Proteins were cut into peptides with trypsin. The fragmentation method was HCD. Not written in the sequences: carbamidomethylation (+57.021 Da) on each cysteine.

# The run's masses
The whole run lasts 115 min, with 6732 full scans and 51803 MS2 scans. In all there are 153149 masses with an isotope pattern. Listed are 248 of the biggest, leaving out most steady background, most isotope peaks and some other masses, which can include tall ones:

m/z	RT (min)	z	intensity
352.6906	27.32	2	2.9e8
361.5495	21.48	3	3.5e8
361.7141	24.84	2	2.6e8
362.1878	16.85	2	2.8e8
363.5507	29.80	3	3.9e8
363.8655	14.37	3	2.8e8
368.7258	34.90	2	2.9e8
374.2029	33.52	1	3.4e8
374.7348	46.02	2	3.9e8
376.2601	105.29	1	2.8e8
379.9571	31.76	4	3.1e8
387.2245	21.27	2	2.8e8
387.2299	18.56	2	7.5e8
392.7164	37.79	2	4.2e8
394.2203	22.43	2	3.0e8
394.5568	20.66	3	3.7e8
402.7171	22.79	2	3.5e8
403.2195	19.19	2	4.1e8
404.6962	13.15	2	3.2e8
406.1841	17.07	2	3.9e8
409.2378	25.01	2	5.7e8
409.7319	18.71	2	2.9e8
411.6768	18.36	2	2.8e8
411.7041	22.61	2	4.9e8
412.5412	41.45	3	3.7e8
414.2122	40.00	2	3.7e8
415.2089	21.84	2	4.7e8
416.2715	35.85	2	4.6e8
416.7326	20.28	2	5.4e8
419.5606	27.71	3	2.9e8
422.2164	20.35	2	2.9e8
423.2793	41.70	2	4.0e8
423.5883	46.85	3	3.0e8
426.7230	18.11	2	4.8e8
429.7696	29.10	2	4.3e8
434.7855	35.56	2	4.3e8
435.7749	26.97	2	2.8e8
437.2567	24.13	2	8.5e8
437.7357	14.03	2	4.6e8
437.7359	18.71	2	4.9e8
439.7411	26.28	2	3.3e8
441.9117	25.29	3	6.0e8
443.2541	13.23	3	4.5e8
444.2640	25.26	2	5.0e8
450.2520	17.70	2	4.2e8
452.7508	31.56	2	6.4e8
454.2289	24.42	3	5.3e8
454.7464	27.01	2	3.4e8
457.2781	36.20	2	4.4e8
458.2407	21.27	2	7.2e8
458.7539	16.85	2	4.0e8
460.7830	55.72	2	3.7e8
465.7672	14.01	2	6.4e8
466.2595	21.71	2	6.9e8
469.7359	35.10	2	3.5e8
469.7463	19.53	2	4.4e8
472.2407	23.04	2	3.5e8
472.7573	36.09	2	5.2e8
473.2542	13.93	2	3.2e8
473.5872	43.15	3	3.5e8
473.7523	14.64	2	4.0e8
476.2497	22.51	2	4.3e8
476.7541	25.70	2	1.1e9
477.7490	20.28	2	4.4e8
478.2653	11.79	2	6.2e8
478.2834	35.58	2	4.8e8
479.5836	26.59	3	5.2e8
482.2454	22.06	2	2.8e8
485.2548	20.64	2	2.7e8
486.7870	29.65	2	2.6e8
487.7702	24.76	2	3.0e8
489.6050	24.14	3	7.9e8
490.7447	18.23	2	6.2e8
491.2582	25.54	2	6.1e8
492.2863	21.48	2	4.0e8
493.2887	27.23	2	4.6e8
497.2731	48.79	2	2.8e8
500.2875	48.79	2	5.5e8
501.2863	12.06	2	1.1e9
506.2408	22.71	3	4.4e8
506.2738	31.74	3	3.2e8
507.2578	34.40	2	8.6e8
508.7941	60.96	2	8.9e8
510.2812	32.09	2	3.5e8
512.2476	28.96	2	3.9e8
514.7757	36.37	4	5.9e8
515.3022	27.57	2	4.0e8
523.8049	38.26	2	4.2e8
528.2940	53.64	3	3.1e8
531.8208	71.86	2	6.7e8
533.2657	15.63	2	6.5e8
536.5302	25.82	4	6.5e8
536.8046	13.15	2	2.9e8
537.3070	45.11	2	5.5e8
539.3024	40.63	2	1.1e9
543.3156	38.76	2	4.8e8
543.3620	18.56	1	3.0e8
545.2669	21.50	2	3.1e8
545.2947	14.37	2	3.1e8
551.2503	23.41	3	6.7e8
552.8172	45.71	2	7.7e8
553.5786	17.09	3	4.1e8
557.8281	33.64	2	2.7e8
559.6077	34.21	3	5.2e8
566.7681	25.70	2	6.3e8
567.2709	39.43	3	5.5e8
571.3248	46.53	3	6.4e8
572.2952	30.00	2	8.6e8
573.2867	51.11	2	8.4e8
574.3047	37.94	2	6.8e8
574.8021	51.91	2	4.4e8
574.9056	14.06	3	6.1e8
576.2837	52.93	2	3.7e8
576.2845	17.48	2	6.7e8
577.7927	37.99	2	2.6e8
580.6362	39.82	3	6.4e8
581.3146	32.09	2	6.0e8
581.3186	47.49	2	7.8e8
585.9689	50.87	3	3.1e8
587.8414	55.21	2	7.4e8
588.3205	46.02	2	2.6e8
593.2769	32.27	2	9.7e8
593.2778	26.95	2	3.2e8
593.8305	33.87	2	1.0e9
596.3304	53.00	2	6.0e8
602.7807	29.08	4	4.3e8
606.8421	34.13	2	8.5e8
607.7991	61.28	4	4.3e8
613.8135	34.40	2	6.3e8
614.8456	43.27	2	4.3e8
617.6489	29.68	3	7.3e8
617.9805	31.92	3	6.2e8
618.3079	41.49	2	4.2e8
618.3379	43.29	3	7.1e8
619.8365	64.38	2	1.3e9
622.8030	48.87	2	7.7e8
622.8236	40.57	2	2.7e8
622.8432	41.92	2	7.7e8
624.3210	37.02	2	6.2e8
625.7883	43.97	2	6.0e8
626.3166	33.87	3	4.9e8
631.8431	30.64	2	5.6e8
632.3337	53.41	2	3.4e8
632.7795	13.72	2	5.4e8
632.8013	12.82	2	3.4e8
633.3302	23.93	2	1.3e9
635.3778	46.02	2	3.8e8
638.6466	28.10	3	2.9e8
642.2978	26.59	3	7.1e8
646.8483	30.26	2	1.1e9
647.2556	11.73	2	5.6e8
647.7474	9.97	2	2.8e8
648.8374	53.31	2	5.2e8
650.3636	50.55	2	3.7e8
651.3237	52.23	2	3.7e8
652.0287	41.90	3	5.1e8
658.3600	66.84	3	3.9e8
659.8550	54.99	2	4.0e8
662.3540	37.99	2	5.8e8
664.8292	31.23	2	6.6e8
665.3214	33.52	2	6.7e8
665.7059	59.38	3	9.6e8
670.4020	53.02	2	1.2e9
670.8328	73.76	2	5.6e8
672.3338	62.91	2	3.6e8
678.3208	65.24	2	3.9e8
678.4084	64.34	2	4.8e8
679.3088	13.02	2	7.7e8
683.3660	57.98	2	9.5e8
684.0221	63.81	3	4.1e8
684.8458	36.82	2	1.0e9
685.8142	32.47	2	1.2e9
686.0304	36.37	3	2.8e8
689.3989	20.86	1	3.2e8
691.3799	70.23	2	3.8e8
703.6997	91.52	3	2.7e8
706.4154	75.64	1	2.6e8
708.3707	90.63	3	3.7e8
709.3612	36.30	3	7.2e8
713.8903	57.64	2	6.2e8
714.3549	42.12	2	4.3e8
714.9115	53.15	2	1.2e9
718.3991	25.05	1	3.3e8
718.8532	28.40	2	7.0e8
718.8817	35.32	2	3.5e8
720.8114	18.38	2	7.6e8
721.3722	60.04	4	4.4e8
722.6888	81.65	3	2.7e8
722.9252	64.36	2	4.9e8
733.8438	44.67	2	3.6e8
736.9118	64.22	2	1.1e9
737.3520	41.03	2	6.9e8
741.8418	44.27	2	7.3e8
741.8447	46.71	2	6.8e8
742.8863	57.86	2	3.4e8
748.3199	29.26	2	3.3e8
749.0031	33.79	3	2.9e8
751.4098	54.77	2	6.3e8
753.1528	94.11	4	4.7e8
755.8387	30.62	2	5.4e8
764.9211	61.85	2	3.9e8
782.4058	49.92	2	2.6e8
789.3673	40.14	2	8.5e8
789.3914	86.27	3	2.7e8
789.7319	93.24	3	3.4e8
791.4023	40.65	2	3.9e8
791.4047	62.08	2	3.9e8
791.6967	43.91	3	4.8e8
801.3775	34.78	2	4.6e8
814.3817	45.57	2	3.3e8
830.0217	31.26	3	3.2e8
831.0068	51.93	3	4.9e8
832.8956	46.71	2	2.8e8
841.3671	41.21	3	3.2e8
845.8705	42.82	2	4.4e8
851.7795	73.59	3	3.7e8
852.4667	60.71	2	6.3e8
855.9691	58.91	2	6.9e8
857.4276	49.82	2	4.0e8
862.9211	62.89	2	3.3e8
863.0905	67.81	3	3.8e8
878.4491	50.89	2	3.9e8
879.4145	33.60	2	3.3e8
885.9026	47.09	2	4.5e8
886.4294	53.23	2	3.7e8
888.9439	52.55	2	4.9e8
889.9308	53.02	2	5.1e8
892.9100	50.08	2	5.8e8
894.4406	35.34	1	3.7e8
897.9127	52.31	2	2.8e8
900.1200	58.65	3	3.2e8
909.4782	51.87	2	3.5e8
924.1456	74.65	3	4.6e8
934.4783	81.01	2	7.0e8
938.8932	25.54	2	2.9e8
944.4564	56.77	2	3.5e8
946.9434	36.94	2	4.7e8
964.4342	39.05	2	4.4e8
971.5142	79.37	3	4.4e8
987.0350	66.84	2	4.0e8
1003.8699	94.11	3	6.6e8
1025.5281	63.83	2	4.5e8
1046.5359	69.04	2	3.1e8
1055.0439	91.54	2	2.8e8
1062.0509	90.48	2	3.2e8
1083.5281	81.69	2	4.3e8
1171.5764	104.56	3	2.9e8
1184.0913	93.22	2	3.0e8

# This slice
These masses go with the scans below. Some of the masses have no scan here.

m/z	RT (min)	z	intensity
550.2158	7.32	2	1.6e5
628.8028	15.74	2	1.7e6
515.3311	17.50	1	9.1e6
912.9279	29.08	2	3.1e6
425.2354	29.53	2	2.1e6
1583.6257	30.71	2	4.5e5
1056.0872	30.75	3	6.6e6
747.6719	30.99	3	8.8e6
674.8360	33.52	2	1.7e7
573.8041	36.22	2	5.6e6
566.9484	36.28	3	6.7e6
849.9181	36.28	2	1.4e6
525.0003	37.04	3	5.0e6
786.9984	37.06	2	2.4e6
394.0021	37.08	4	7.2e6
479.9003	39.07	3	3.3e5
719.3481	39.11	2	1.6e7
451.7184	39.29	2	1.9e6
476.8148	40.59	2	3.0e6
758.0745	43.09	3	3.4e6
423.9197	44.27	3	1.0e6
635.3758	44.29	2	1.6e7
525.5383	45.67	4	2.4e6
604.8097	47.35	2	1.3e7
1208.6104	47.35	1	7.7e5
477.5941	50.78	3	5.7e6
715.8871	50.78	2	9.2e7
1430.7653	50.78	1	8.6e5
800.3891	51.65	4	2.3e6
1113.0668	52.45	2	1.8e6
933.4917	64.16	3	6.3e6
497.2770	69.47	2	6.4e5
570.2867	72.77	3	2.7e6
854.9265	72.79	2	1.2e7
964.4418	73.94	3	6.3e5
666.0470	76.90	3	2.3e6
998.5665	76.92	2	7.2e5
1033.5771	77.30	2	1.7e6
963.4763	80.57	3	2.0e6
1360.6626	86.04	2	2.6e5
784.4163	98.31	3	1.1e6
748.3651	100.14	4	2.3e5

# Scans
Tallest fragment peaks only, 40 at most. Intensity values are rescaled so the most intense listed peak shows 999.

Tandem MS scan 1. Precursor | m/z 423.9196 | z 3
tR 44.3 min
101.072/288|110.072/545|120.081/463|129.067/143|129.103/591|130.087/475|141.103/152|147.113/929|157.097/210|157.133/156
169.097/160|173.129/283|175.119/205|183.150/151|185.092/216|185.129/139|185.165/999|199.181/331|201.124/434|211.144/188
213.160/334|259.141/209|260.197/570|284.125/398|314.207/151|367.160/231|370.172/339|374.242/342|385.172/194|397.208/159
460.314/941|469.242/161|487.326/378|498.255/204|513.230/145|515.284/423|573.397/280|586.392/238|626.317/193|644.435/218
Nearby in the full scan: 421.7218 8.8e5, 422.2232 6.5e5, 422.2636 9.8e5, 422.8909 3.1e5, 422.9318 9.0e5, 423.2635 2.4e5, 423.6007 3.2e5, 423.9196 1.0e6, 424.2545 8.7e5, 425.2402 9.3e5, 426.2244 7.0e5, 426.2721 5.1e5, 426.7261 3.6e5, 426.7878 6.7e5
Rank 1: IPADTQAISLIK [high, 99%]
Peak assignments: 101.072 immonium Q; 129.103 y(1)-H2O; 130.087 y(1)-NH3; 147.113 y(1); 183.150 a(2); 211.144 b(2); 260.197 y(2); 284.125 int PAD; 314.207 y(6)-NH3 2+; 385.172 int PADT; 397.208 b(4); 460.314 y(4); 498.255 b(5); 513.230 int PADTQ; 573.397 y(5); 626.317 b(6); 644.435 y(6)

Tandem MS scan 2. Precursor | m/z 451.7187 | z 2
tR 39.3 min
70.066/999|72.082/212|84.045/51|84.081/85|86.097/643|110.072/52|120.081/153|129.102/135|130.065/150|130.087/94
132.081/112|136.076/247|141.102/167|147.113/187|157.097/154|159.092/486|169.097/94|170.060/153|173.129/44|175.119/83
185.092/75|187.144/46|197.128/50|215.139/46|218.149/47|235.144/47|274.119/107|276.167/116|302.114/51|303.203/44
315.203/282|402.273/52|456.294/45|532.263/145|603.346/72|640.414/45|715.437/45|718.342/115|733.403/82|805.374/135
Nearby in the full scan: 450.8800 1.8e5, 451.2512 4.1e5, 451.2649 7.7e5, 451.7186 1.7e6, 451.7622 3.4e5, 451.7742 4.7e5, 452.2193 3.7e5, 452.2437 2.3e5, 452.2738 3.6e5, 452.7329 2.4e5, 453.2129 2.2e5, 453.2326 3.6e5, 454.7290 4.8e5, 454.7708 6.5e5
Rank 1: PSWGGWGR [medium, 75%]
Peak assignments: 70.066 immonium P; 157.097 a(2); 159.092 immonium W; 175.119 y(1); 185.092 b(2); 532.263 y(5); 718.342 y(6); 805.374 y(7)

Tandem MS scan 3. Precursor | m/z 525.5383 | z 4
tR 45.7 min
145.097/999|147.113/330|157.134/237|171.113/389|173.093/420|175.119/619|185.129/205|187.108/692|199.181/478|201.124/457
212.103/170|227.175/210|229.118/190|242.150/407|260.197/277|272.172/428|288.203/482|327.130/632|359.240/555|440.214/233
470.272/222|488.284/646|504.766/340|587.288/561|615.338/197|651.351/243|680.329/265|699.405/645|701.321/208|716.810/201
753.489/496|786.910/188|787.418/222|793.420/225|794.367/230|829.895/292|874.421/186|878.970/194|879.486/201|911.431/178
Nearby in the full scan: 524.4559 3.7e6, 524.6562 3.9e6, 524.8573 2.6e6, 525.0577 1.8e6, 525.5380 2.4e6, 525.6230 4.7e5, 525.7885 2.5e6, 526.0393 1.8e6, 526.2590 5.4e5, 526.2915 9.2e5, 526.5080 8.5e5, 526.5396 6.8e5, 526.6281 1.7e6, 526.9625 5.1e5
Rank 1: TAGIALGHVGHSADLPNDILK [fairly high, 90%]
Peak assignments: 145.097 a(2); 147.113 y(1); 173.093 b(2); 212.103 b(3)-H2O; 242.150 int AGI; 260.197 y(2); 327.130 int PND; 440.214 int DLPN; 699.405 y(6); 786.910 y(15) 2+; 787.418 y(15) 2+ isotope; 878.970 y(17) 2+

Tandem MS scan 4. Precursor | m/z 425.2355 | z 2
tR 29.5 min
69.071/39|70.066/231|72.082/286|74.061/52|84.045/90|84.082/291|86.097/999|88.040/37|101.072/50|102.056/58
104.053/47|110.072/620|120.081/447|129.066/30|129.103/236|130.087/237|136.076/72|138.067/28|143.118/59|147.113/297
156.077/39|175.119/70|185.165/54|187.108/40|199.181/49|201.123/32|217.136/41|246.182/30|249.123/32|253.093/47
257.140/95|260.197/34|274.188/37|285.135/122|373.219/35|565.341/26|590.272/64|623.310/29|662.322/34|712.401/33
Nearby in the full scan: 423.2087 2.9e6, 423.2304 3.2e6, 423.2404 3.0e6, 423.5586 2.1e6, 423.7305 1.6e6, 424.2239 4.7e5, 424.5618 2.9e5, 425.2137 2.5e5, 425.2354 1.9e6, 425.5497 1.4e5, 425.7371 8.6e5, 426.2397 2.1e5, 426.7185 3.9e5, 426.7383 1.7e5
Rank 1: HFTFGIK [high, 98%]
Peak assignments: 74.061 immonium T; 84.082 immonium K-NH3; 86.097 immonium L/I; 110.072 immonium H; 120.081 immonium F; 129.103 y(1)-H2O; 130.087 y(1)-NH3; 147.113 y(1); 249.123 int FT; 257.140 a(2); 260.197 y(2); 285.135 b(2); 590.272 b(5); 712.401 y(6)

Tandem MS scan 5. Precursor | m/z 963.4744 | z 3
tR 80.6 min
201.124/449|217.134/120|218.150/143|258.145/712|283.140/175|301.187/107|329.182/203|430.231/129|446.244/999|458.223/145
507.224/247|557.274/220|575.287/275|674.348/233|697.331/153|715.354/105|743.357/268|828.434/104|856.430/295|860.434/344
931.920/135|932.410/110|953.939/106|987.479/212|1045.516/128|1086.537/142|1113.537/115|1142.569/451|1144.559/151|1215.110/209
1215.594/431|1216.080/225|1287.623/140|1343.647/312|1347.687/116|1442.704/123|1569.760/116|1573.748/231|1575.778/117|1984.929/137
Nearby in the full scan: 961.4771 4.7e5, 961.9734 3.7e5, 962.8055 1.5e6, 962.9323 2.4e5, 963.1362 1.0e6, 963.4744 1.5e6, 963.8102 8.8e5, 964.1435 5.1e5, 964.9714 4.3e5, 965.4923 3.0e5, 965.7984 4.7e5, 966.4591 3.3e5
Rank 1: SLGAEPFFDVHLMVSNPGQWVEPMAK at M+2 [high, 99%]
Peak assignments: 201.124 b(2); 218.150 y(2); 258.145 b(3); 283.140 int PGQ; 301.187 a(4); 329.182 b(4); 430.231 a(5); 446.244 y(4); 458.223 b(5); 507.224 int PFFD; 557.274 y(5)-H2O; 575.287 y(5); 674.348 y(6); 697.331 int PGQWVE; 743.357 int PFFDVH; 860.434 y(7); 1045.516 y(9); 1142.569 y(10); 1343.647 y(12); 1442.704 y(13); 1573.748 y(14)

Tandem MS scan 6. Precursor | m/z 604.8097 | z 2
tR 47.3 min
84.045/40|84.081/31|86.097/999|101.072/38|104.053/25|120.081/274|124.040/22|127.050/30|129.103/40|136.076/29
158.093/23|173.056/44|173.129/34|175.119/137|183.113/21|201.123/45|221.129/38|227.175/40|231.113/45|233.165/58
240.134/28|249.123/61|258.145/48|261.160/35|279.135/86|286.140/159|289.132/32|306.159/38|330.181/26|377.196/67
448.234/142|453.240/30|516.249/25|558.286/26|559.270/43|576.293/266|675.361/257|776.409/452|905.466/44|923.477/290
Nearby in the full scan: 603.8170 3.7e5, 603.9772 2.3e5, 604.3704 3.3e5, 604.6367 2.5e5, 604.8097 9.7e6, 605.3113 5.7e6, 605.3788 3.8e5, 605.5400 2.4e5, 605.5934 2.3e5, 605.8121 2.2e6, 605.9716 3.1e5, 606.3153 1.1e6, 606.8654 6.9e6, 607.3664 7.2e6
Rank 1: GDIFTVQAAMR [high, 99%]
Peak assignments: 84.045 immonium Q-NH3; 86.097 immonium L/I; 101.072 immonium Q; 104.053 immonium M; 120.081 immonium F; 158.093 y(1)-NH3; 173.056 b(2); 173.129 int TV-CO; 175.119 y(1); 183.113 int TV-H2O; 201.123 int TV; 221.129 int FT-CO; 231.113 int FT-H2O; 233.165 int IF-CO; 249.123 int FT; 258.145 a(3); 261.160 int IF; 286.140 b(3); 289.132 y(2)-NH3; 306.159 y(2); 377.196 y(3); 448.234 y(4); 453.240 y(8)-H2O 2+; 516.249 b(5)-H2O; 559.270 y(5)-NH3; 576.293 y(5); 675.361 y(6); 776.409 y(7); 905.466 y(8)-H2O; 923.477 y(8)

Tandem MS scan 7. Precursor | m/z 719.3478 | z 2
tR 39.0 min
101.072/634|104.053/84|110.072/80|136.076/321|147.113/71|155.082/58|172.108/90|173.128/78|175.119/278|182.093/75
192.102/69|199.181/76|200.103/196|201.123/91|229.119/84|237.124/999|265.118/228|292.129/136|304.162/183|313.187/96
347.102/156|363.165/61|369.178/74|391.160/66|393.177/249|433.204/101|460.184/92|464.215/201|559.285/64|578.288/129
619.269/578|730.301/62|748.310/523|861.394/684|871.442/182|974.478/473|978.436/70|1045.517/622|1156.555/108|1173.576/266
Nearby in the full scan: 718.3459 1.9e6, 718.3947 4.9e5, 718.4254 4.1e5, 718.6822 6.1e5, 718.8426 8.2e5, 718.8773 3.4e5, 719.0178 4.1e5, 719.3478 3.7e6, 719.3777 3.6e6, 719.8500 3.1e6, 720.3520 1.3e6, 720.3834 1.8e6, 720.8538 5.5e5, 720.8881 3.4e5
Rank 1: TYQALLEGEEER [high, 99%]
Peak assignments: 101.072 immonium Q; 136.076 immonium Y; 172.108 int QA-CO; 175.119 y(1); 200.103 int QA; 237.124 a(2); 265.118 b(2); 292.129 int YQ; 304.162 y(2); 313.187 int QAL; 363.165 int YQA; 393.177 b(3); 433.204 y(3); 464.215 b(4); 559.285 b(5)-H2O; 578.288 y(10)-H2O 2+; 619.269 y(5); 730.301 y(6)-H2O; 748.310 y(6); 861.394 y(7); 974.478 y(8); 1045.517 y(9); 1156.555 y(10)-NH3; 1173.576 y(10)

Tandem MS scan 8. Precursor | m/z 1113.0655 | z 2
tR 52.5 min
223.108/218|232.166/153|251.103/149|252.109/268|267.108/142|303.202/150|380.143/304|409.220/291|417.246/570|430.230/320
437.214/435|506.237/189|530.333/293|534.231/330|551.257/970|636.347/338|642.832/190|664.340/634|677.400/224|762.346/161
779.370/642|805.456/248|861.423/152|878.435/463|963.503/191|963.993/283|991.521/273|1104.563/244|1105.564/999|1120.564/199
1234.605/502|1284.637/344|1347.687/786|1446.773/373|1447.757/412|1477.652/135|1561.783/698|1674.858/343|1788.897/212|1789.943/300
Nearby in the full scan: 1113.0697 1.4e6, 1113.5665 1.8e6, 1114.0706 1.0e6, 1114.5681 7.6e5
Rank 1: LGEHNIEVLEGNEQFINAAK [low, 60%]
Peak assignments: 409.220 a(4); 437.214 b(4); 534.231 b(5)-NH3; 551.257 b(5); 636.347 a(6); 664.340 b(6); 1561.783 y(14); 1674.858 y(15); 1788.897 y(16)

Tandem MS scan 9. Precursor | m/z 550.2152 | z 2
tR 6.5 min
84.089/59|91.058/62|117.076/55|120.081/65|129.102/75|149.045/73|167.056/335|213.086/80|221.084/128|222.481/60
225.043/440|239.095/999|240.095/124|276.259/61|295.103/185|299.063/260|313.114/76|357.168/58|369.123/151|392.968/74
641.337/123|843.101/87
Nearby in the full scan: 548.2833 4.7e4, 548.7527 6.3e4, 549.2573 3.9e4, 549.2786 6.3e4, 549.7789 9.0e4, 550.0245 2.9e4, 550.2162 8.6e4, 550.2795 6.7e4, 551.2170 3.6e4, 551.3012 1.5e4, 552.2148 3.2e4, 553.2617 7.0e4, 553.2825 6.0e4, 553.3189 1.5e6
Rank 1: no confident match

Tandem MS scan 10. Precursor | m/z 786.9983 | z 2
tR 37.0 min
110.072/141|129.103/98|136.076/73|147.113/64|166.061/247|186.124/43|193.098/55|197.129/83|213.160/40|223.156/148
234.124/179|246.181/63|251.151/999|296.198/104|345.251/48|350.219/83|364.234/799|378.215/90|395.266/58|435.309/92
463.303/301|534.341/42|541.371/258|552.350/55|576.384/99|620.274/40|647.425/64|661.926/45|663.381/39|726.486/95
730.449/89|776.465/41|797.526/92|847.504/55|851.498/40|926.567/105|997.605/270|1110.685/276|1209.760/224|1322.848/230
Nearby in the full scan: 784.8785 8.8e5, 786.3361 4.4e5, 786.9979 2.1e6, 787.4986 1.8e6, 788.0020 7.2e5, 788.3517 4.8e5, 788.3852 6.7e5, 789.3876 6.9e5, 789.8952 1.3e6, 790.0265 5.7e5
Rank 1: IHLVIAEAGKPVVVK [high, 99%]
Peak assignments: 110.072 immonium H; 129.103 y(1)-H2O; 147.113 y(1); 186.124 int GK; 197.129 int PV; 213.160 int LV; 223.156 a(2); 246.181 y(2); 251.151 b(2); 296.198 int PVV; 345.251 y(3); 350.219 int HLV; 364.234 b(3); 395.266 int PVVV; 435.309 a(4); 463.303 b(4); 541.371 y(5); 576.384 b(5); 647.425 b(6); 661.926 y(13) 2+; 726.486 y(7); 730.449 y(14) 2+; 776.465 b(7); 797.526 y(8); 847.504 b(8); 926.567 y(9); 997.605 y(10); 1110.685 y(11); 1209.760 y(12); 1322.848 y(13)

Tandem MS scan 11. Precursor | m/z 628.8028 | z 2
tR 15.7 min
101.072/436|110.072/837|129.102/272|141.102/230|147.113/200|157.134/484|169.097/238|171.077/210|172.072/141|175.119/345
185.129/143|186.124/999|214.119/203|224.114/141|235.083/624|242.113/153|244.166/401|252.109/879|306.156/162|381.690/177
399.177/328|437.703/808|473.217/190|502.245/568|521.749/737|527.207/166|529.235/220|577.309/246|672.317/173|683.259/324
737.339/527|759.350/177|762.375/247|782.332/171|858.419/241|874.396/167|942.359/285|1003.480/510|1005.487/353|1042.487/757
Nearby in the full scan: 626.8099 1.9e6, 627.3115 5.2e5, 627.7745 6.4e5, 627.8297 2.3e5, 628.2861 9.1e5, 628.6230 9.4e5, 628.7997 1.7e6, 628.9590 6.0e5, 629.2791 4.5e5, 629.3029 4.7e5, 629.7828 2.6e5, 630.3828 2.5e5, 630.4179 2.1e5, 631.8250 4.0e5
Rank 1: NHFVSPDDTPK [high, 99%]
Peak assignments: 110.072 immonium H; 129.102 y(1)-H2O; 147.113 y(1); 224.114 a(2); 235.083 b(2)-NH3; 244.166 y(2); 252.109 b(2); 399.177 b(3); 672.317 y(6); 759.350 y(7); 858.419 y(8); 1005.487 y(9)
Probable co-eluting peptide: ALQCVCCTSR (2+, m/z 627.77): 175.119 y(1); 185.129 b(2); 473.217 b(4); 683.259 y(5); 782.332 y(6); 942.359 y(7)

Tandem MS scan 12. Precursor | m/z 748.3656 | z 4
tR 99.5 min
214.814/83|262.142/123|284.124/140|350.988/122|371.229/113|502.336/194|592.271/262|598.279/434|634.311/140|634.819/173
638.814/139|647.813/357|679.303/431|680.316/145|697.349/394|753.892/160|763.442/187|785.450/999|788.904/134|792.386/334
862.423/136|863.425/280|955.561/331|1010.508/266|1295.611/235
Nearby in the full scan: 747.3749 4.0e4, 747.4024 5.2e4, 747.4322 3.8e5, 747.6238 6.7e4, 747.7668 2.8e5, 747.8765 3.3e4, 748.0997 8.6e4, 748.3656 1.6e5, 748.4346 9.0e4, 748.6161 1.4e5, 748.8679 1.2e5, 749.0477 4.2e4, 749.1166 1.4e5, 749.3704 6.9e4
Rank 1: SLTGHNHFVSDVVISSDGQFALSGSWDK [fairly high, 90%]
Peak assignments: 262.142 y(2); 592.271 y(5); 598.279 b(11) 2+; 638.814 b(12)-H2O 2+; 647.813 b(12) 2+; 679.303 y(6); 697.349 b(13) 2+; 753.892 b(14) 2+; 788.904 b(15)-NH3 2+; 792.386 y(7); 863.425 y(8); 1010.508 y(9)

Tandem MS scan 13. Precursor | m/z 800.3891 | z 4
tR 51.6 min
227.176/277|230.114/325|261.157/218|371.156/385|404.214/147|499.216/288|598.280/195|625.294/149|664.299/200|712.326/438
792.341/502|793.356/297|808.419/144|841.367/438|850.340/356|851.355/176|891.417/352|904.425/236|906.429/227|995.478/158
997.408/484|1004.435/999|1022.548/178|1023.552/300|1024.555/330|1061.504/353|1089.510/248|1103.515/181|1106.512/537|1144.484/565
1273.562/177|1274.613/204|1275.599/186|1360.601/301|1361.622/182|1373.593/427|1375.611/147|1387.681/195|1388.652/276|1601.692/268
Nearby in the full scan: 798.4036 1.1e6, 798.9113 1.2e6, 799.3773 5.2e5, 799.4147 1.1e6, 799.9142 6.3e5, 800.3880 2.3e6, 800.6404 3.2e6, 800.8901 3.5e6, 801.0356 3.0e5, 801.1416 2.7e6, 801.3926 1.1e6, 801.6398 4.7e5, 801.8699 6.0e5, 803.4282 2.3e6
Rank 1: KEENYQVSQPAIPLPSADQVYESSNYNK [fairly high, 90%]
Peak assignments: 261.157 y(2); 371.156 int PSAD; 499.216 int PSADQ; 598.280 int PSADQV; 625.294 y(5); 664.299 b(5); 712.326 y(6); 792.341 b(6); 841.367 y(7); 891.417 b(7); 906.429 y(16) 2+; 1004.435 y(8); 1103.515 y(9); 1106.512 b(9); 1274.613 b(11); 1387.681 b(12); 1601.692 y(14)
Probable co-eluting peptide: IITQFFTDDDAGEK (2+, m/z 800.38): 227.176 b(2); 404.214 y(4); 850.340 y(8); 997.408 y(9); 1144.484 y(10); 1373.593 y(12)

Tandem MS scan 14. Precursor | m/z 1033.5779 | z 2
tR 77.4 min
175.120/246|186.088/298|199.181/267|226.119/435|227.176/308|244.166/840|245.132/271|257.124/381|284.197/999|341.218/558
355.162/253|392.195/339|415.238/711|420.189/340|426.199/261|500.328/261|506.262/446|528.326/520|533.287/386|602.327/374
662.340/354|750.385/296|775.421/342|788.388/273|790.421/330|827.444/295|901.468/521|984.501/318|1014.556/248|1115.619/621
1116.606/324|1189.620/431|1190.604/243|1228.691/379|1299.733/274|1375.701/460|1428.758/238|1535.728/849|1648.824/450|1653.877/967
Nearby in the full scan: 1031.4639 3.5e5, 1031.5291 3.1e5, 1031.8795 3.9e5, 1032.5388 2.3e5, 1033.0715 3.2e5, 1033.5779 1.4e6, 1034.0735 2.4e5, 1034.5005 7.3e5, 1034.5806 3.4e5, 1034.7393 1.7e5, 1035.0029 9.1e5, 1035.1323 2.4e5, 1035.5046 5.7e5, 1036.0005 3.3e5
Rank 1: LINAPQEALTILADQGLER at M+1 [high, 99%]
Peak assignments: 175.120 y(1); 199.181 a(2); 227.176 b(2); 341.218 b(3); 355.162 int PQE; 426.199 int APQE; 602.327 y(5); 788.388 y(7); 827.444 y(15) 2+; 901.468 y(8); 1014.556 y(9); 1115.619 y(10); 1228.691 y(11); 1299.733 y(12); 1428.758 y(13); 1653.877 y(15)

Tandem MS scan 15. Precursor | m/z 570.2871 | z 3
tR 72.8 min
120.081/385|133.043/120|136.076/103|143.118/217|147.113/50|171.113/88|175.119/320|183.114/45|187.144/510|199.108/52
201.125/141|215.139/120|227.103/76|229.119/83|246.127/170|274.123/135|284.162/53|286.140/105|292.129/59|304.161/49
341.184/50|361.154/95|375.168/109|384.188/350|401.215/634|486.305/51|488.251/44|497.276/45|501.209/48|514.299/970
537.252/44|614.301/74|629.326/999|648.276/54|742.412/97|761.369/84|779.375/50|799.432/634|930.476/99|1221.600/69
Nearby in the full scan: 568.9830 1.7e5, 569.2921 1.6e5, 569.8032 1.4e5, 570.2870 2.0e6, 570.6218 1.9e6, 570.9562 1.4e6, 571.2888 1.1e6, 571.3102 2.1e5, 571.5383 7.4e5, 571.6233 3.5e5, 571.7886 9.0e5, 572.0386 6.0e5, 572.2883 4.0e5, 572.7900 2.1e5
Rank 1: TICLSGFMGIDLPER [high, 99%]
Peak assignments: 120.081 immonium F; 133.043 immonium C(cam); 143.118 int GI-CO; 171.113 int GI; 175.119 y(1); 183.114 int LS-H2O; 187.144 a(2); 199.108 int PE-CO; 201.125 int LS; 215.139 b(2); 227.103 int PE; 229.119 int ID; 246.127 int IC-CO; 274.123 int IC; 286.140 int GID; 292.129 int SGF; 304.161 y(2); 361.154 int CLS; 375.168 b(3); 384.188 y(3)-NH3; 401.215 y(3); 488.251 b(4); 497.276 y(4)-NH3; 514.299 y(4); 614.301 b(6)-H2O; 629.326 y(5); 742.412 y(6); 761.369 b(7)-H2O; 779.375 b(7); 799.432 y(7); 930.476 y(8); 1221.600 y(11)

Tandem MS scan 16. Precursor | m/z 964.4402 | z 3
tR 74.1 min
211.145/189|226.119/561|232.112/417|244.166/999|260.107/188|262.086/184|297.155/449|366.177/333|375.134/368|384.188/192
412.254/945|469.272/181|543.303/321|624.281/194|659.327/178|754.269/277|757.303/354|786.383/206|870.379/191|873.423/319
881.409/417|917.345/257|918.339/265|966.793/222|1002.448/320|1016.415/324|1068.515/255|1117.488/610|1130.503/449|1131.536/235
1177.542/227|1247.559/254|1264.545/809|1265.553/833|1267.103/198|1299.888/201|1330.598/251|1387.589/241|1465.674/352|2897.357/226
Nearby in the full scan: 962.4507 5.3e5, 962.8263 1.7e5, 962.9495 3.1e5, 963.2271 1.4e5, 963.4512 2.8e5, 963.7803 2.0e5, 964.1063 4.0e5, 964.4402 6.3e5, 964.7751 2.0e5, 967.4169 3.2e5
Rank 1: CVDYTDYVLPAGASIFDESQDMPAPK at M+2 [high, 99%]
Peak assignments: 211.145 int LP; 226.119 int PAG; 232.112 a(2); 244.166 y(2); 260.107 b(2); 297.155 int PAGA; 375.134 b(3); 384.188 int PAGAS; 412.254 y(4); 543.303 y(5); 754.269 b(6); 786.383 y(7); 873.423 y(8); 917.345 b(7); 1002.448 y(9); 1016.415 b(8); 1068.515 y(20) 2+; 1117.488 y(10); 1264.545 y(11); 1265.553 y(11) isotope

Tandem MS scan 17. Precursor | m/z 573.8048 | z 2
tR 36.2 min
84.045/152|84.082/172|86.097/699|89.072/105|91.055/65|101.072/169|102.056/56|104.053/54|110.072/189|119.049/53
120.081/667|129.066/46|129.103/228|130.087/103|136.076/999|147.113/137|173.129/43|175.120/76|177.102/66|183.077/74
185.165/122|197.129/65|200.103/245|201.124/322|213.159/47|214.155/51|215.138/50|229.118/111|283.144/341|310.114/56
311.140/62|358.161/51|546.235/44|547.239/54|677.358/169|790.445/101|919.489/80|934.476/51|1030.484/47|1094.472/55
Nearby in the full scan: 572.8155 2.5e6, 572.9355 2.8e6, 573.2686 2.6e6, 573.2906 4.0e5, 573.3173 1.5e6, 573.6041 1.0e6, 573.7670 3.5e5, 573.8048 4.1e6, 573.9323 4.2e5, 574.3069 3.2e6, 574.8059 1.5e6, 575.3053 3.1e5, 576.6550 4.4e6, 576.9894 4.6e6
Rank 1: GDHAGHVGLGVK [low, 40%]
Peak assignments: 84.082 immonium K-NH3; 86.097 immonium L/I; 110.072 immonium H; 129.103 y(1)-H2O; 130.087 y(1)-NH3; 147.113 y(1); 310.114 b(3)

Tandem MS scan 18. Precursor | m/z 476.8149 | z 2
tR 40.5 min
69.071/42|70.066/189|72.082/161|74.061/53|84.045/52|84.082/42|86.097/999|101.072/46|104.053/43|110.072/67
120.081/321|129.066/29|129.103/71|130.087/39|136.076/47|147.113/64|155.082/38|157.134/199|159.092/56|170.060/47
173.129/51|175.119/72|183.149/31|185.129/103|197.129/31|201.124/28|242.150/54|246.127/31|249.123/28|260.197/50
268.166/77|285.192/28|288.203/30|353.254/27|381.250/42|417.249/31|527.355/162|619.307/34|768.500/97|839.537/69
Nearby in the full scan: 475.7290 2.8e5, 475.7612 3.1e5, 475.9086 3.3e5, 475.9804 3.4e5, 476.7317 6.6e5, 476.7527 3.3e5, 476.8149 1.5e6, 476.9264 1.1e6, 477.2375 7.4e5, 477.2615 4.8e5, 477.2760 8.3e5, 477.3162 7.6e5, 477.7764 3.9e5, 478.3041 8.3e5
Rank 1: IAGALPGIIK [high, 99%]
Peak assignments: 70.066 immonium P; 84.082 immonium K-NH3; 86.097 immonium L/I; 101.072 int AG-CO; 129.066 int AG; 129.103 y(1)-H2O; 130.087 y(1)-NH3; 147.113 y(1); 155.082 int PG; 157.134 a(2); 185.129 b(2); 242.150 b(3); 260.197 y(2); 268.166 int LPG; 381.250 int LPGI; 527.355 y(5); 768.500 y(8); 839.537 y(9)

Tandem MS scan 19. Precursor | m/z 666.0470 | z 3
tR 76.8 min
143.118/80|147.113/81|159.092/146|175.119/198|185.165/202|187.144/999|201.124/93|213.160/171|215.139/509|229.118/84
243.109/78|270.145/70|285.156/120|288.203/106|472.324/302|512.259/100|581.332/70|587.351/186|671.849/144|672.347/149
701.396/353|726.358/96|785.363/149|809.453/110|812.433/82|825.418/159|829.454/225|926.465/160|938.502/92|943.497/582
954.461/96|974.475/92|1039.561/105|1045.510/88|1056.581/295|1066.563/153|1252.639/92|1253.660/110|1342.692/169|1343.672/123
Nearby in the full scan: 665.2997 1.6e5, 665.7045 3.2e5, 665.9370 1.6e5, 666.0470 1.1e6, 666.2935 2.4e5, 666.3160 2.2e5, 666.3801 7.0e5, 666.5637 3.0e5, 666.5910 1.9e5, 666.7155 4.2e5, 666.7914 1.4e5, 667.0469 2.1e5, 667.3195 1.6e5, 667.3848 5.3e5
Rank 1: TLVNGIQTLLNQNDALLR [high, 99%]
Peak assignments: 175.119 y(1); 185.165 int LV-CO; 187.144 a(2); 213.160 int LV; 215.139 b(2); 243.109 int NQ; 285.156 int NGI; 288.203 y(2); 472.324 y(4); 581.332 b(6)-NH3; 587.351 y(5); 701.396 y(6); 809.453 b(8)-H2O; 812.433 y(7)-NH3; 829.454 y(7); 926.465 y(8)-NH3; 943.497 y(8); 1039.561 y(9)-NH3; 1056.581 y(9)

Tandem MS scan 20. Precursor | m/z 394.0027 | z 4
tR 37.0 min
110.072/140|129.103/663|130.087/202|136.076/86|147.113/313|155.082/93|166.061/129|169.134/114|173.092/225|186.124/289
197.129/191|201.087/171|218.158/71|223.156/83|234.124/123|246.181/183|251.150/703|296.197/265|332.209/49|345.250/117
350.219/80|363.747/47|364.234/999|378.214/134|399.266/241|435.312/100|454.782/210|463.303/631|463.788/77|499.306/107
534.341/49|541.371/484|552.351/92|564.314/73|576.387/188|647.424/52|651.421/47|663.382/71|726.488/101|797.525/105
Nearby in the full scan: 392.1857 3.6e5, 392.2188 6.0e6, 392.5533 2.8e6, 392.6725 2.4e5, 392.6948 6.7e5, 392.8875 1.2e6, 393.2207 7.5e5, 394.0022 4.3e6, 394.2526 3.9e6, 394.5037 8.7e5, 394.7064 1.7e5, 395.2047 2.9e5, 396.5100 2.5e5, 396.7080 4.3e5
Same neutral mass as scan 10, in a different charge state and at about the same time. The peaks in common include scan 10's b(5), b(6), y(1), y(2), y(3), y(5), y(7) and y(8).
Rank 1: IHLVIAEAGKPVVVK [high, 99%]
Peak assignments: 110.072 immonium H; 129.103 y(1)-H2O; 130.087 y(1)-NH3; 147.113 y(1); 169.134 int PV-CO; 173.092 int AE-CO; 186.124 int GK; 197.129 int PV; 201.087 int AE; 223.156 a(2); 246.181 y(2); 251.150 b(2); 296.197 int PVV; 345.250 y(3); 350.219 int HLV; 363.747 y(7) 2+; 364.234 b(3); 399.266 y(8) 2+; 454.782 y(9)-H2O 2+; 463.303 b(4); 463.788 y(9) 2+; 499.306 y(10) 2+; 541.371 y(5); 576.387 b(5); 647.424 b(6); 726.488 y(7); 797.525 y(8)

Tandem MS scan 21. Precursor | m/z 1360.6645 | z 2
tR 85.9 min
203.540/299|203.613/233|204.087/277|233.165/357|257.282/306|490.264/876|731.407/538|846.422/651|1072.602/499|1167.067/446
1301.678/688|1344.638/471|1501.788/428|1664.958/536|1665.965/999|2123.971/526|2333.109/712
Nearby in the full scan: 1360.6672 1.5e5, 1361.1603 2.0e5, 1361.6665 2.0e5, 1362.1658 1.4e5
Rank 1: FLQPISECDESINDLIDQISIDR [fairly high, 90%]
Peak assignments: 233.165 a(2); 490.264 y(4); 731.407 y(6); 1072.602 y(9); 1301.678 y(11); 1501.788 y(13)

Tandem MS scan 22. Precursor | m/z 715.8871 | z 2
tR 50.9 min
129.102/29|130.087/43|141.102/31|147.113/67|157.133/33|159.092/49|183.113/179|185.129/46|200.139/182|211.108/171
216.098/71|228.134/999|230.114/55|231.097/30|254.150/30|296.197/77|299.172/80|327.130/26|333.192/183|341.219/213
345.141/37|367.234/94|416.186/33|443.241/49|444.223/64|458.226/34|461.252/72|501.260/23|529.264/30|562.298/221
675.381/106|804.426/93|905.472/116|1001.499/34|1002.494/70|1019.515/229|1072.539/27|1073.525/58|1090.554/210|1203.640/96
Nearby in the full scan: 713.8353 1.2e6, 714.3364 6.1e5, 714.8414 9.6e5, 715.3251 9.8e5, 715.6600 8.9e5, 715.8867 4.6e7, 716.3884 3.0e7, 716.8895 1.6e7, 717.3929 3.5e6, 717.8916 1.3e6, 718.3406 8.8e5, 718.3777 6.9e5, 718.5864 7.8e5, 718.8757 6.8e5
Rank 1: LNLANTEITQWK [high, 99%]
Peak assignments: 129.102 y(1)-H2O; 130.087 y(1)-NH3; 147.113 y(1); 157.133 int LA-CO; 159.092 immonium W; 185.129 int LA; 200.139 a(2); 211.108 b(2)-NH3; 216.098 int NT; 228.134 b(2); 230.114 int TQ; 231.097 int TE; 299.172 int NLA; 327.130 int NTE-H2O; 333.192 y(2); 341.219 b(3); 345.141 int NTE; 443.241 y(3)-H2O; 444.223 y(3)-NH3; 458.226 int NTEI; 461.252 y(3); 501.260 y(8)-H2O 2+; 562.298 y(4); 675.381 y(5); 804.426 y(6); 905.472 y(7); 1001.499 y(8)-H2O; 1002.494 y(8)-NH3; 1019.515 y(8); 1072.539 y(9)-H2O; 1073.525 y(9)-NH3; 1090.554 y(9); 1203.640 y(10)

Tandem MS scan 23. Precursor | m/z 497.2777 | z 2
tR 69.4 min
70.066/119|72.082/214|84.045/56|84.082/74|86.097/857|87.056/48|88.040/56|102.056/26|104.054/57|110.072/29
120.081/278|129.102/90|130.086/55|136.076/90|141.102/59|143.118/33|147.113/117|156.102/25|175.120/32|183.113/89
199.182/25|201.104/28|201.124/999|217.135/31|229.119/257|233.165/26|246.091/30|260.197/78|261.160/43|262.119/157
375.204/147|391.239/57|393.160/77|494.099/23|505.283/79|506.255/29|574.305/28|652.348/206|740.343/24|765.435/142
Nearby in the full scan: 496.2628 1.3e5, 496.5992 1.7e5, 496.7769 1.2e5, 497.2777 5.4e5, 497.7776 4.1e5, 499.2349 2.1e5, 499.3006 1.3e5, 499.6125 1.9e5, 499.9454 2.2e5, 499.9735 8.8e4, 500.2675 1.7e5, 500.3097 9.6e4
Rank 1: DLLFNMLK [high, 99%]
Peak assignments: 84.082 immonium K-NH3; 86.097 immonium L/I; 87.056 immonium N; 88.040 a(1); 104.054 immonium M; 120.081 immonium F; 129.102 y(1)-H2O; 130.086 y(1)-NH3; 147.113 y(1); 201.124 a(2); 229.119 b(2); 233.165 int LF-CO; 246.091 int NM; 260.197 y(2); 261.160 int LF; 262.119 int FN; 375.204 int LFN; 391.239 y(3); 393.160 int FNM; 505.283 y(4); 652.348 y(5); 765.435 y(6)

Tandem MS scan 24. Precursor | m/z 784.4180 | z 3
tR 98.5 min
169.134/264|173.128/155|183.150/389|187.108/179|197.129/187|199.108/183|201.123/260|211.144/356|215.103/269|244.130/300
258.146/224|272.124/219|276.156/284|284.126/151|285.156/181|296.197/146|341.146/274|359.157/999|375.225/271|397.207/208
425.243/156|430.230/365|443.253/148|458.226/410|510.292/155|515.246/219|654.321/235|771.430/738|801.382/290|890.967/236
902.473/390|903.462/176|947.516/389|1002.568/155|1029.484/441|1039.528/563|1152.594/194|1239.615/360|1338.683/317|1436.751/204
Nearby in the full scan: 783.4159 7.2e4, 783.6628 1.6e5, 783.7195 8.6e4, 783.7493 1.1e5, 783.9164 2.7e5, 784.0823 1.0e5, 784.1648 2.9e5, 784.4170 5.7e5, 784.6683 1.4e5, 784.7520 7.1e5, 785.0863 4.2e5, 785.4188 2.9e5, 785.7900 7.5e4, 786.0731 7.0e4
Rank 1: SGVDVISLLEWLHMPDAIVEK [high, 99%]
Peak assignments: 173.128 int IS-CO; 187.108 int VD-CO; 201.123 int IS; 215.103 int VD; 244.130 b(3); 258.146 y(2)-H2O; 272.124 int GVD; 276.156 y(2); 284.126 int PDA; 341.146 b(4)-H2O; 359.157 b(4); 375.225 y(3); 397.207 int PDAI; 430.230 a(5); 443.253 int SLLE; 458.226 b(5); 771.430 b(8); 890.967 y(15) 2+; 902.473 y(8); 947.516 y(16) 2+; 1039.528 y(9); 1338.683 y(11)

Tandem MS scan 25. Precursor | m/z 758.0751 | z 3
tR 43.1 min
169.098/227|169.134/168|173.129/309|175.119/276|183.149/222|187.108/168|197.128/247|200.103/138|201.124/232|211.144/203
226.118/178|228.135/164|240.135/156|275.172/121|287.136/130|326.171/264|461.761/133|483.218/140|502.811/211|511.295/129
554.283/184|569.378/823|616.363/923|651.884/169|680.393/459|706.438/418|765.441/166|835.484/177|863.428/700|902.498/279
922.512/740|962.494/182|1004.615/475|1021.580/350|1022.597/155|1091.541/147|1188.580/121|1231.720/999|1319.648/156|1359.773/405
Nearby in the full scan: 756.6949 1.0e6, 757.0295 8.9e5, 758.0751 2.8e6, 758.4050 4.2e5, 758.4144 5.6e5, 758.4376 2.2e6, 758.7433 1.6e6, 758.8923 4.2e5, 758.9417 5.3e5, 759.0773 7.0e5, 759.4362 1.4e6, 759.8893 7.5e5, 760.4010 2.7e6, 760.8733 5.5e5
Rank 1: VSAQNENGIGAPLVSEHPIIAR [high, 99%]
Peak assignments: 169.098 b(2)-H2O; 175.119 y(1); 183.149 int PL-CO; 187.108 b(2); 200.103 int AQ; 211.144 int PL; 226.118 int GAP; 228.135 int GIG; 240.135 b(3)-H2O; 287.136 int SAQ; 461.761 y(8) 2+; 483.218 b(5)-NH3; 511.295 y(9) 2+; 569.378 y(5); 616.363 y(11) 2+; 651.884 y(12) 2+; 680.393 y(13) 2+; 706.438 y(6); 765.441 y(15) 2+; 835.484 y(7); 922.512 y(8); 1021.580 y(9); 1231.720 y(11); 1359.773 y(13)

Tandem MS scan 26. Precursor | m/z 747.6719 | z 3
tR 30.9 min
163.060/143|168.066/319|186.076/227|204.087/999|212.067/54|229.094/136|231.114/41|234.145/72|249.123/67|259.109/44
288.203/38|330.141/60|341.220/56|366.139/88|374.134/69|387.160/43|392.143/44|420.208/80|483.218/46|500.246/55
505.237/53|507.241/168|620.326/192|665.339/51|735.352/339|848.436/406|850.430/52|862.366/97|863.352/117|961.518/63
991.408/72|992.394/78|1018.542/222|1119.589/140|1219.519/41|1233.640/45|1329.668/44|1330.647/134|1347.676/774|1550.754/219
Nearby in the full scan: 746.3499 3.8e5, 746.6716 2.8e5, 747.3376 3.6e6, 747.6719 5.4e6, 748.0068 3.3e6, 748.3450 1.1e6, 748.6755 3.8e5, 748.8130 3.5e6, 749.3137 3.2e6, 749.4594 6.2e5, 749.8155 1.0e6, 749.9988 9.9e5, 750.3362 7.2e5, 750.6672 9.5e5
Rank 1: N(+892.32)NTGIIDLSGESK at M+1 [fairly high, 90%]
Peak assignments: 168.066 HexNAc-2H2O; 186.076 HexNAc-H2O; 204.087 HexNAc; 212.067 b(2)-NH3; 229.094 b(2); 234.145 y(2); 330.141 b(3); 366.139 HexHexNAc; 387.160 b(4); 420.208 y(4); 483.218 b(5)-NH3; 500.246 b(5); 507.241 y(5); 620.326 y(6); 735.352 y(7); 848.436 y(8); 961.518 y(9); 1018.542 y(10); 1119.589 y(11); 1233.640 y(12); 1347.676 Y0; 1550.754 Y1

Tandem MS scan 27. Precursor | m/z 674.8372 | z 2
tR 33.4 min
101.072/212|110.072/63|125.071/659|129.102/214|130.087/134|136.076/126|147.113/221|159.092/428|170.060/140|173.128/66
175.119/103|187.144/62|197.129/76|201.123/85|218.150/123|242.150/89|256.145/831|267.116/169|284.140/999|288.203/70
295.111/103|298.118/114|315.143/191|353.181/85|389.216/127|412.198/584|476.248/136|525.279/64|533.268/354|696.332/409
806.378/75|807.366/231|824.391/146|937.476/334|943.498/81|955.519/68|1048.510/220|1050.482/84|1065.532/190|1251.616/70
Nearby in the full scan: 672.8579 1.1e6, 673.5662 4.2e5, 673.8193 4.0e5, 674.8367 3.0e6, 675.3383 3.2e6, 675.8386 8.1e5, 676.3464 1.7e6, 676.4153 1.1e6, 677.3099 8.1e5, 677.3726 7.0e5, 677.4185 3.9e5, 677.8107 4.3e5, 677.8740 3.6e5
Rank 1: PWQIQYGSGNAK [high, 99%]
Peak assignments: 101.072 immonium Q; 129.102 y(1)-H2O; 130.087 y(1)-NH3; 136.076 immonium Y; 147.113 y(1); 159.092 immonium W; 201.123 y(2)-NH3; 218.150 y(2); 242.150 int QI; 256.145 a(2); 284.140 b(2); 389.216 y(4); 412.198 b(3); 476.248 y(5); 525.279 b(4); 533.268 y(6); 696.332 y(7); 806.378 y(8)-H2O; 807.366 y(8)-NH3; 824.391 y(8); 937.476 y(9); 1048.510 y(10)-NH3; 1065.532 y(10); 1251.616 y(11)

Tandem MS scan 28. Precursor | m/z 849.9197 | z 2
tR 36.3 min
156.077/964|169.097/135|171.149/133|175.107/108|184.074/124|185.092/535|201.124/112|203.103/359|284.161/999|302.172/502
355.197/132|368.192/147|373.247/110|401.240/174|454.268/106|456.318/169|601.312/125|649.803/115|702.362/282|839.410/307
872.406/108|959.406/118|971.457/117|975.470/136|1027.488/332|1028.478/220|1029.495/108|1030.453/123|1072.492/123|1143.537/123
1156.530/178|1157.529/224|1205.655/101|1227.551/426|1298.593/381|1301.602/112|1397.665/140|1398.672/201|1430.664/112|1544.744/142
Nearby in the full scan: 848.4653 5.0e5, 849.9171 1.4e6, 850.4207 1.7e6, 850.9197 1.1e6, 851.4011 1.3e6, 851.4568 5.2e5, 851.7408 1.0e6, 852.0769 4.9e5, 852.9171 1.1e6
Rank 1: TTVVAAEGMHTGQFIH [high, 99%]
Peak assignments: 156.077 y(1); 175.107 a(2); 185.092 b(2)-H2O; 201.124 int TV; 203.103 b(2); 284.161 b(3)-H2O; 302.172 b(3); 373.247 a(4); 401.240 b(4); 454.268 b(5)-H2O; 601.312 y(5); 649.803 y(12) 2+; 702.362 y(6); 839.410 y(7); 1027.488 y(9); 1156.530 y(10); 1157.529 y(10) isotope; 1227.551 y(11); 1298.593 y(12); 1397.665 y(13); 1398.672 y(13) isotope; 1430.664 b(14)

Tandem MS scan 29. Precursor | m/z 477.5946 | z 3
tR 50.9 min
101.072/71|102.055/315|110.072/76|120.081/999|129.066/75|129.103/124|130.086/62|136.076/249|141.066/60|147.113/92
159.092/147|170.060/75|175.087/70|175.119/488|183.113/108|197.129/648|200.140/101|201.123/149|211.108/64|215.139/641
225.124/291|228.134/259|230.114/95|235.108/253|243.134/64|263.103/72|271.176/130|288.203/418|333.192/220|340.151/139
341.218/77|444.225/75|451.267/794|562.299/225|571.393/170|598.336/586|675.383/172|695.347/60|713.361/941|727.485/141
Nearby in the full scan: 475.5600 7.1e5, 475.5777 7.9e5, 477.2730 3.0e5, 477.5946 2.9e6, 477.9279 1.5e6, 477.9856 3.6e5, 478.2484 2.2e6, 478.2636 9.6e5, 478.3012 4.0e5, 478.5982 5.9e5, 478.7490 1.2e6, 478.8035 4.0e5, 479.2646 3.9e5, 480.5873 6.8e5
Same neutral mass as scan 22, at another charge and at about the same time. Shared peaks include scan 22's b(2), b(3), y(1), y(2), y(4) and y(5).
Rank 1: LNLANTEITQWK [high, 99%]
Peak assignments: 101.072 immonium Q; 102.055 immonium E; 129.103 y(1)-H2O; 130.086 y(1)-NH3; 147.113 y(1); 159.092 immonium W; 200.140 a(2); 211.108 b(2)-NH3; 228.134 b(2); 333.192 y(2); 341.218 b(3); 444.225 y(3)-NH3; 562.299 y(4); 675.383 y(5)

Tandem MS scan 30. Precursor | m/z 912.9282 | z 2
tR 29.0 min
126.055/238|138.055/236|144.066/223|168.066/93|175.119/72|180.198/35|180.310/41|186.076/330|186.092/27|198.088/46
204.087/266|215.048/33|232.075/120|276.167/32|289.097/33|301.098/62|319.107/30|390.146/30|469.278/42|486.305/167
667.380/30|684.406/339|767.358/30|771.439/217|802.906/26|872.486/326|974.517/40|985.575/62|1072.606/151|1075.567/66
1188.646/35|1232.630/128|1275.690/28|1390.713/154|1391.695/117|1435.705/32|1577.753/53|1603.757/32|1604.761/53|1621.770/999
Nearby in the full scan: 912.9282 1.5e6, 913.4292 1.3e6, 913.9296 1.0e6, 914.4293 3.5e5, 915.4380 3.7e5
Rank 1: ACGTCSLTSPTPLTR, carrying O-linked sugar of composition HexNAc1 (+203.079 Da) at an undetermined site [fairly high, 90%]
Peak assignments: 138.055 HexNAc fragment; 144.066 HexNAc fragment; 168.066 HexNAc-2H2O; 175.119 y(1); 186.076 HexNAc-H2O; 204.087 HexNAc; 232.075 b(2); 276.167 y(2); 289.097 b(3); 301.098 int CGT-H2O; 319.107 int CGT; 390.146 b(4); 469.278 y(4)-NH3; 486.305 y(4); 667.380 y(6)-NH3; 684.406 y(6); 767.358 y(14)-NH3 2+; 771.439 y(7); 872.486 y(8); 985.575 y(9); 1072.606 y(10); 1232.630 y(11); 1390.713 y(13); 1621.770 Y0

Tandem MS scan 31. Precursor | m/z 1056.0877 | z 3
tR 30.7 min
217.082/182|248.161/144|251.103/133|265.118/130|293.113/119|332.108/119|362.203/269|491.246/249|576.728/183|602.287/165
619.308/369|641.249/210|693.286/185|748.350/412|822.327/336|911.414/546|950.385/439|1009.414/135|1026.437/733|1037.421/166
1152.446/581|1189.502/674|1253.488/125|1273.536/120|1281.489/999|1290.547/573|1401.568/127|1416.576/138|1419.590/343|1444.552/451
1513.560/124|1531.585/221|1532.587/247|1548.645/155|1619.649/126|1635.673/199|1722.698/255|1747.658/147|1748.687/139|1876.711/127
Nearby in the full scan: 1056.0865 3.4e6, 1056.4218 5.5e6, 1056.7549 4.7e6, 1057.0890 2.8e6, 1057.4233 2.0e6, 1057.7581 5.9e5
Rank 1: YERDEEQSDEYSSEETYDYEQENTK [high, 99%]
Peak assignments: 217.082 int SE; 248.161 y(2); 251.103 int YS; 265.118 a(2); 293.113 b(2); 332.108 int SDE; 362.203 y(3); 491.246 y(4); 576.728 b(9) 2+; 619.308 y(5); 641.249 b(10) 2+; 693.286 b(5); 748.350 y(6); 822.327 b(6); 911.414 y(7); 950.385 b(7); 1009.414 y(8)-NH3; 1026.437 y(8); 1037.421 b(8); 1152.446 b(9); 1189.502 y(9); 1253.488 a(10); 1273.536 y(10)-NH3; 1281.489 b(10); 1290.547 y(10); 1401.568 y(11)-H2O; 1419.590 y(11); 1444.552 b(11); 1513.560 b(12)-H2O; 1531.585 b(12); 1532.587 b(12) isotope; 1548.645 y(12); 1635.673 y(13); 1722.698 y(14); 1747.658 b(14); 1876.711 b(15)

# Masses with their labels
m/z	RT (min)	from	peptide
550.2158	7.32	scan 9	unknown
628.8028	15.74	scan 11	NHFVSPDDTPK
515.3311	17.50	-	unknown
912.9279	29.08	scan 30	ACGTCSLTSPTPLTR with O-linked sugar of composition HexNAc1 (+203.079 Da); the site is not settled
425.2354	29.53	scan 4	HFTFGIK
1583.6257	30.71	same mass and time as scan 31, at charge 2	YERDEEQSDEYSSEETYDYEQENTK
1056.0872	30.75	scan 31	YERDEEQSDEYSSEETYDYEQENTK
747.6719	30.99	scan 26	N(+892.32)NTGIIDLSGESK at M+1
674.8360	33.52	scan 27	PWQIQYGSGNAK
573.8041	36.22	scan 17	GDHAGHVGLGVK (only a guess)
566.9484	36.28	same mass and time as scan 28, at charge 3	TTVVAAEGMHTGQFIH
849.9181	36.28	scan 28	TTVVAAEGMHTGQFIH
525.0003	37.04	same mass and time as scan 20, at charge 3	IHLVIAEAGKPVVVK
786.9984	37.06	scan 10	IHLVIAEAGKPVVVK
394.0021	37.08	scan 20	IHLVIAEAGKPVVVK
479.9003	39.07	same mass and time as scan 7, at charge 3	TYQALLEGEEER
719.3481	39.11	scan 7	TYQALLEGEEER
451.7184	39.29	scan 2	PSWGGWGR (uncertain)
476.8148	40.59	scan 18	IAGALPGIIK
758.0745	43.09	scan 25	VSAQNENGIGAPLVSEHPIIAR
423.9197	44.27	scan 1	IPADTQAISLIK
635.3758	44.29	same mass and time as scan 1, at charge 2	IPADTQAISLIK
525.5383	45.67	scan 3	TAGIALGHVGHSADLPNDILK
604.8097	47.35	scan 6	GDIFTVQAAMR
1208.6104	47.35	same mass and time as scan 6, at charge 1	GDIFTVQAAMR
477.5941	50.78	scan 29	LNLANTEITQWK
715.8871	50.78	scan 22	LNLANTEITQWK
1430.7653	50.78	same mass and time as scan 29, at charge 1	LNLANTEITQWK
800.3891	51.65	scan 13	KEENYQVSQPAIPLPSADQVYESSNYNK
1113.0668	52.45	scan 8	LGEHNIEVLEGNEQFINAAK (uncertain)
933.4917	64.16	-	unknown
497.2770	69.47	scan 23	DLLFNMLK
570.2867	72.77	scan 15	TICLSGFMGIDLPER
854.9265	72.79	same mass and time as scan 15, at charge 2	TICLSGFMGIDLPER
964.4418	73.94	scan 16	CVDYTDYVLPAGASIFDESQDMPAPK at M+2
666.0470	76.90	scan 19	TLVNGIQTLLNQNDALLR
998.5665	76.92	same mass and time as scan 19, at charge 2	TLVNGIQTLLNQNDALLR
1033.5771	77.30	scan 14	LINAPQEALTILADQGLER at M+1
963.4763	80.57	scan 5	SLGAEPFFDVHLMVSNPGQWVEPMAK at M+2
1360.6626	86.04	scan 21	FLQPISECDESINDLIDQISIDR
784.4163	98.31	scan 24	SGVDVISLLEWLHMPDAIVEK
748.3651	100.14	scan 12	SLTGHNHFVSDVVISSDGQFALSGSWDK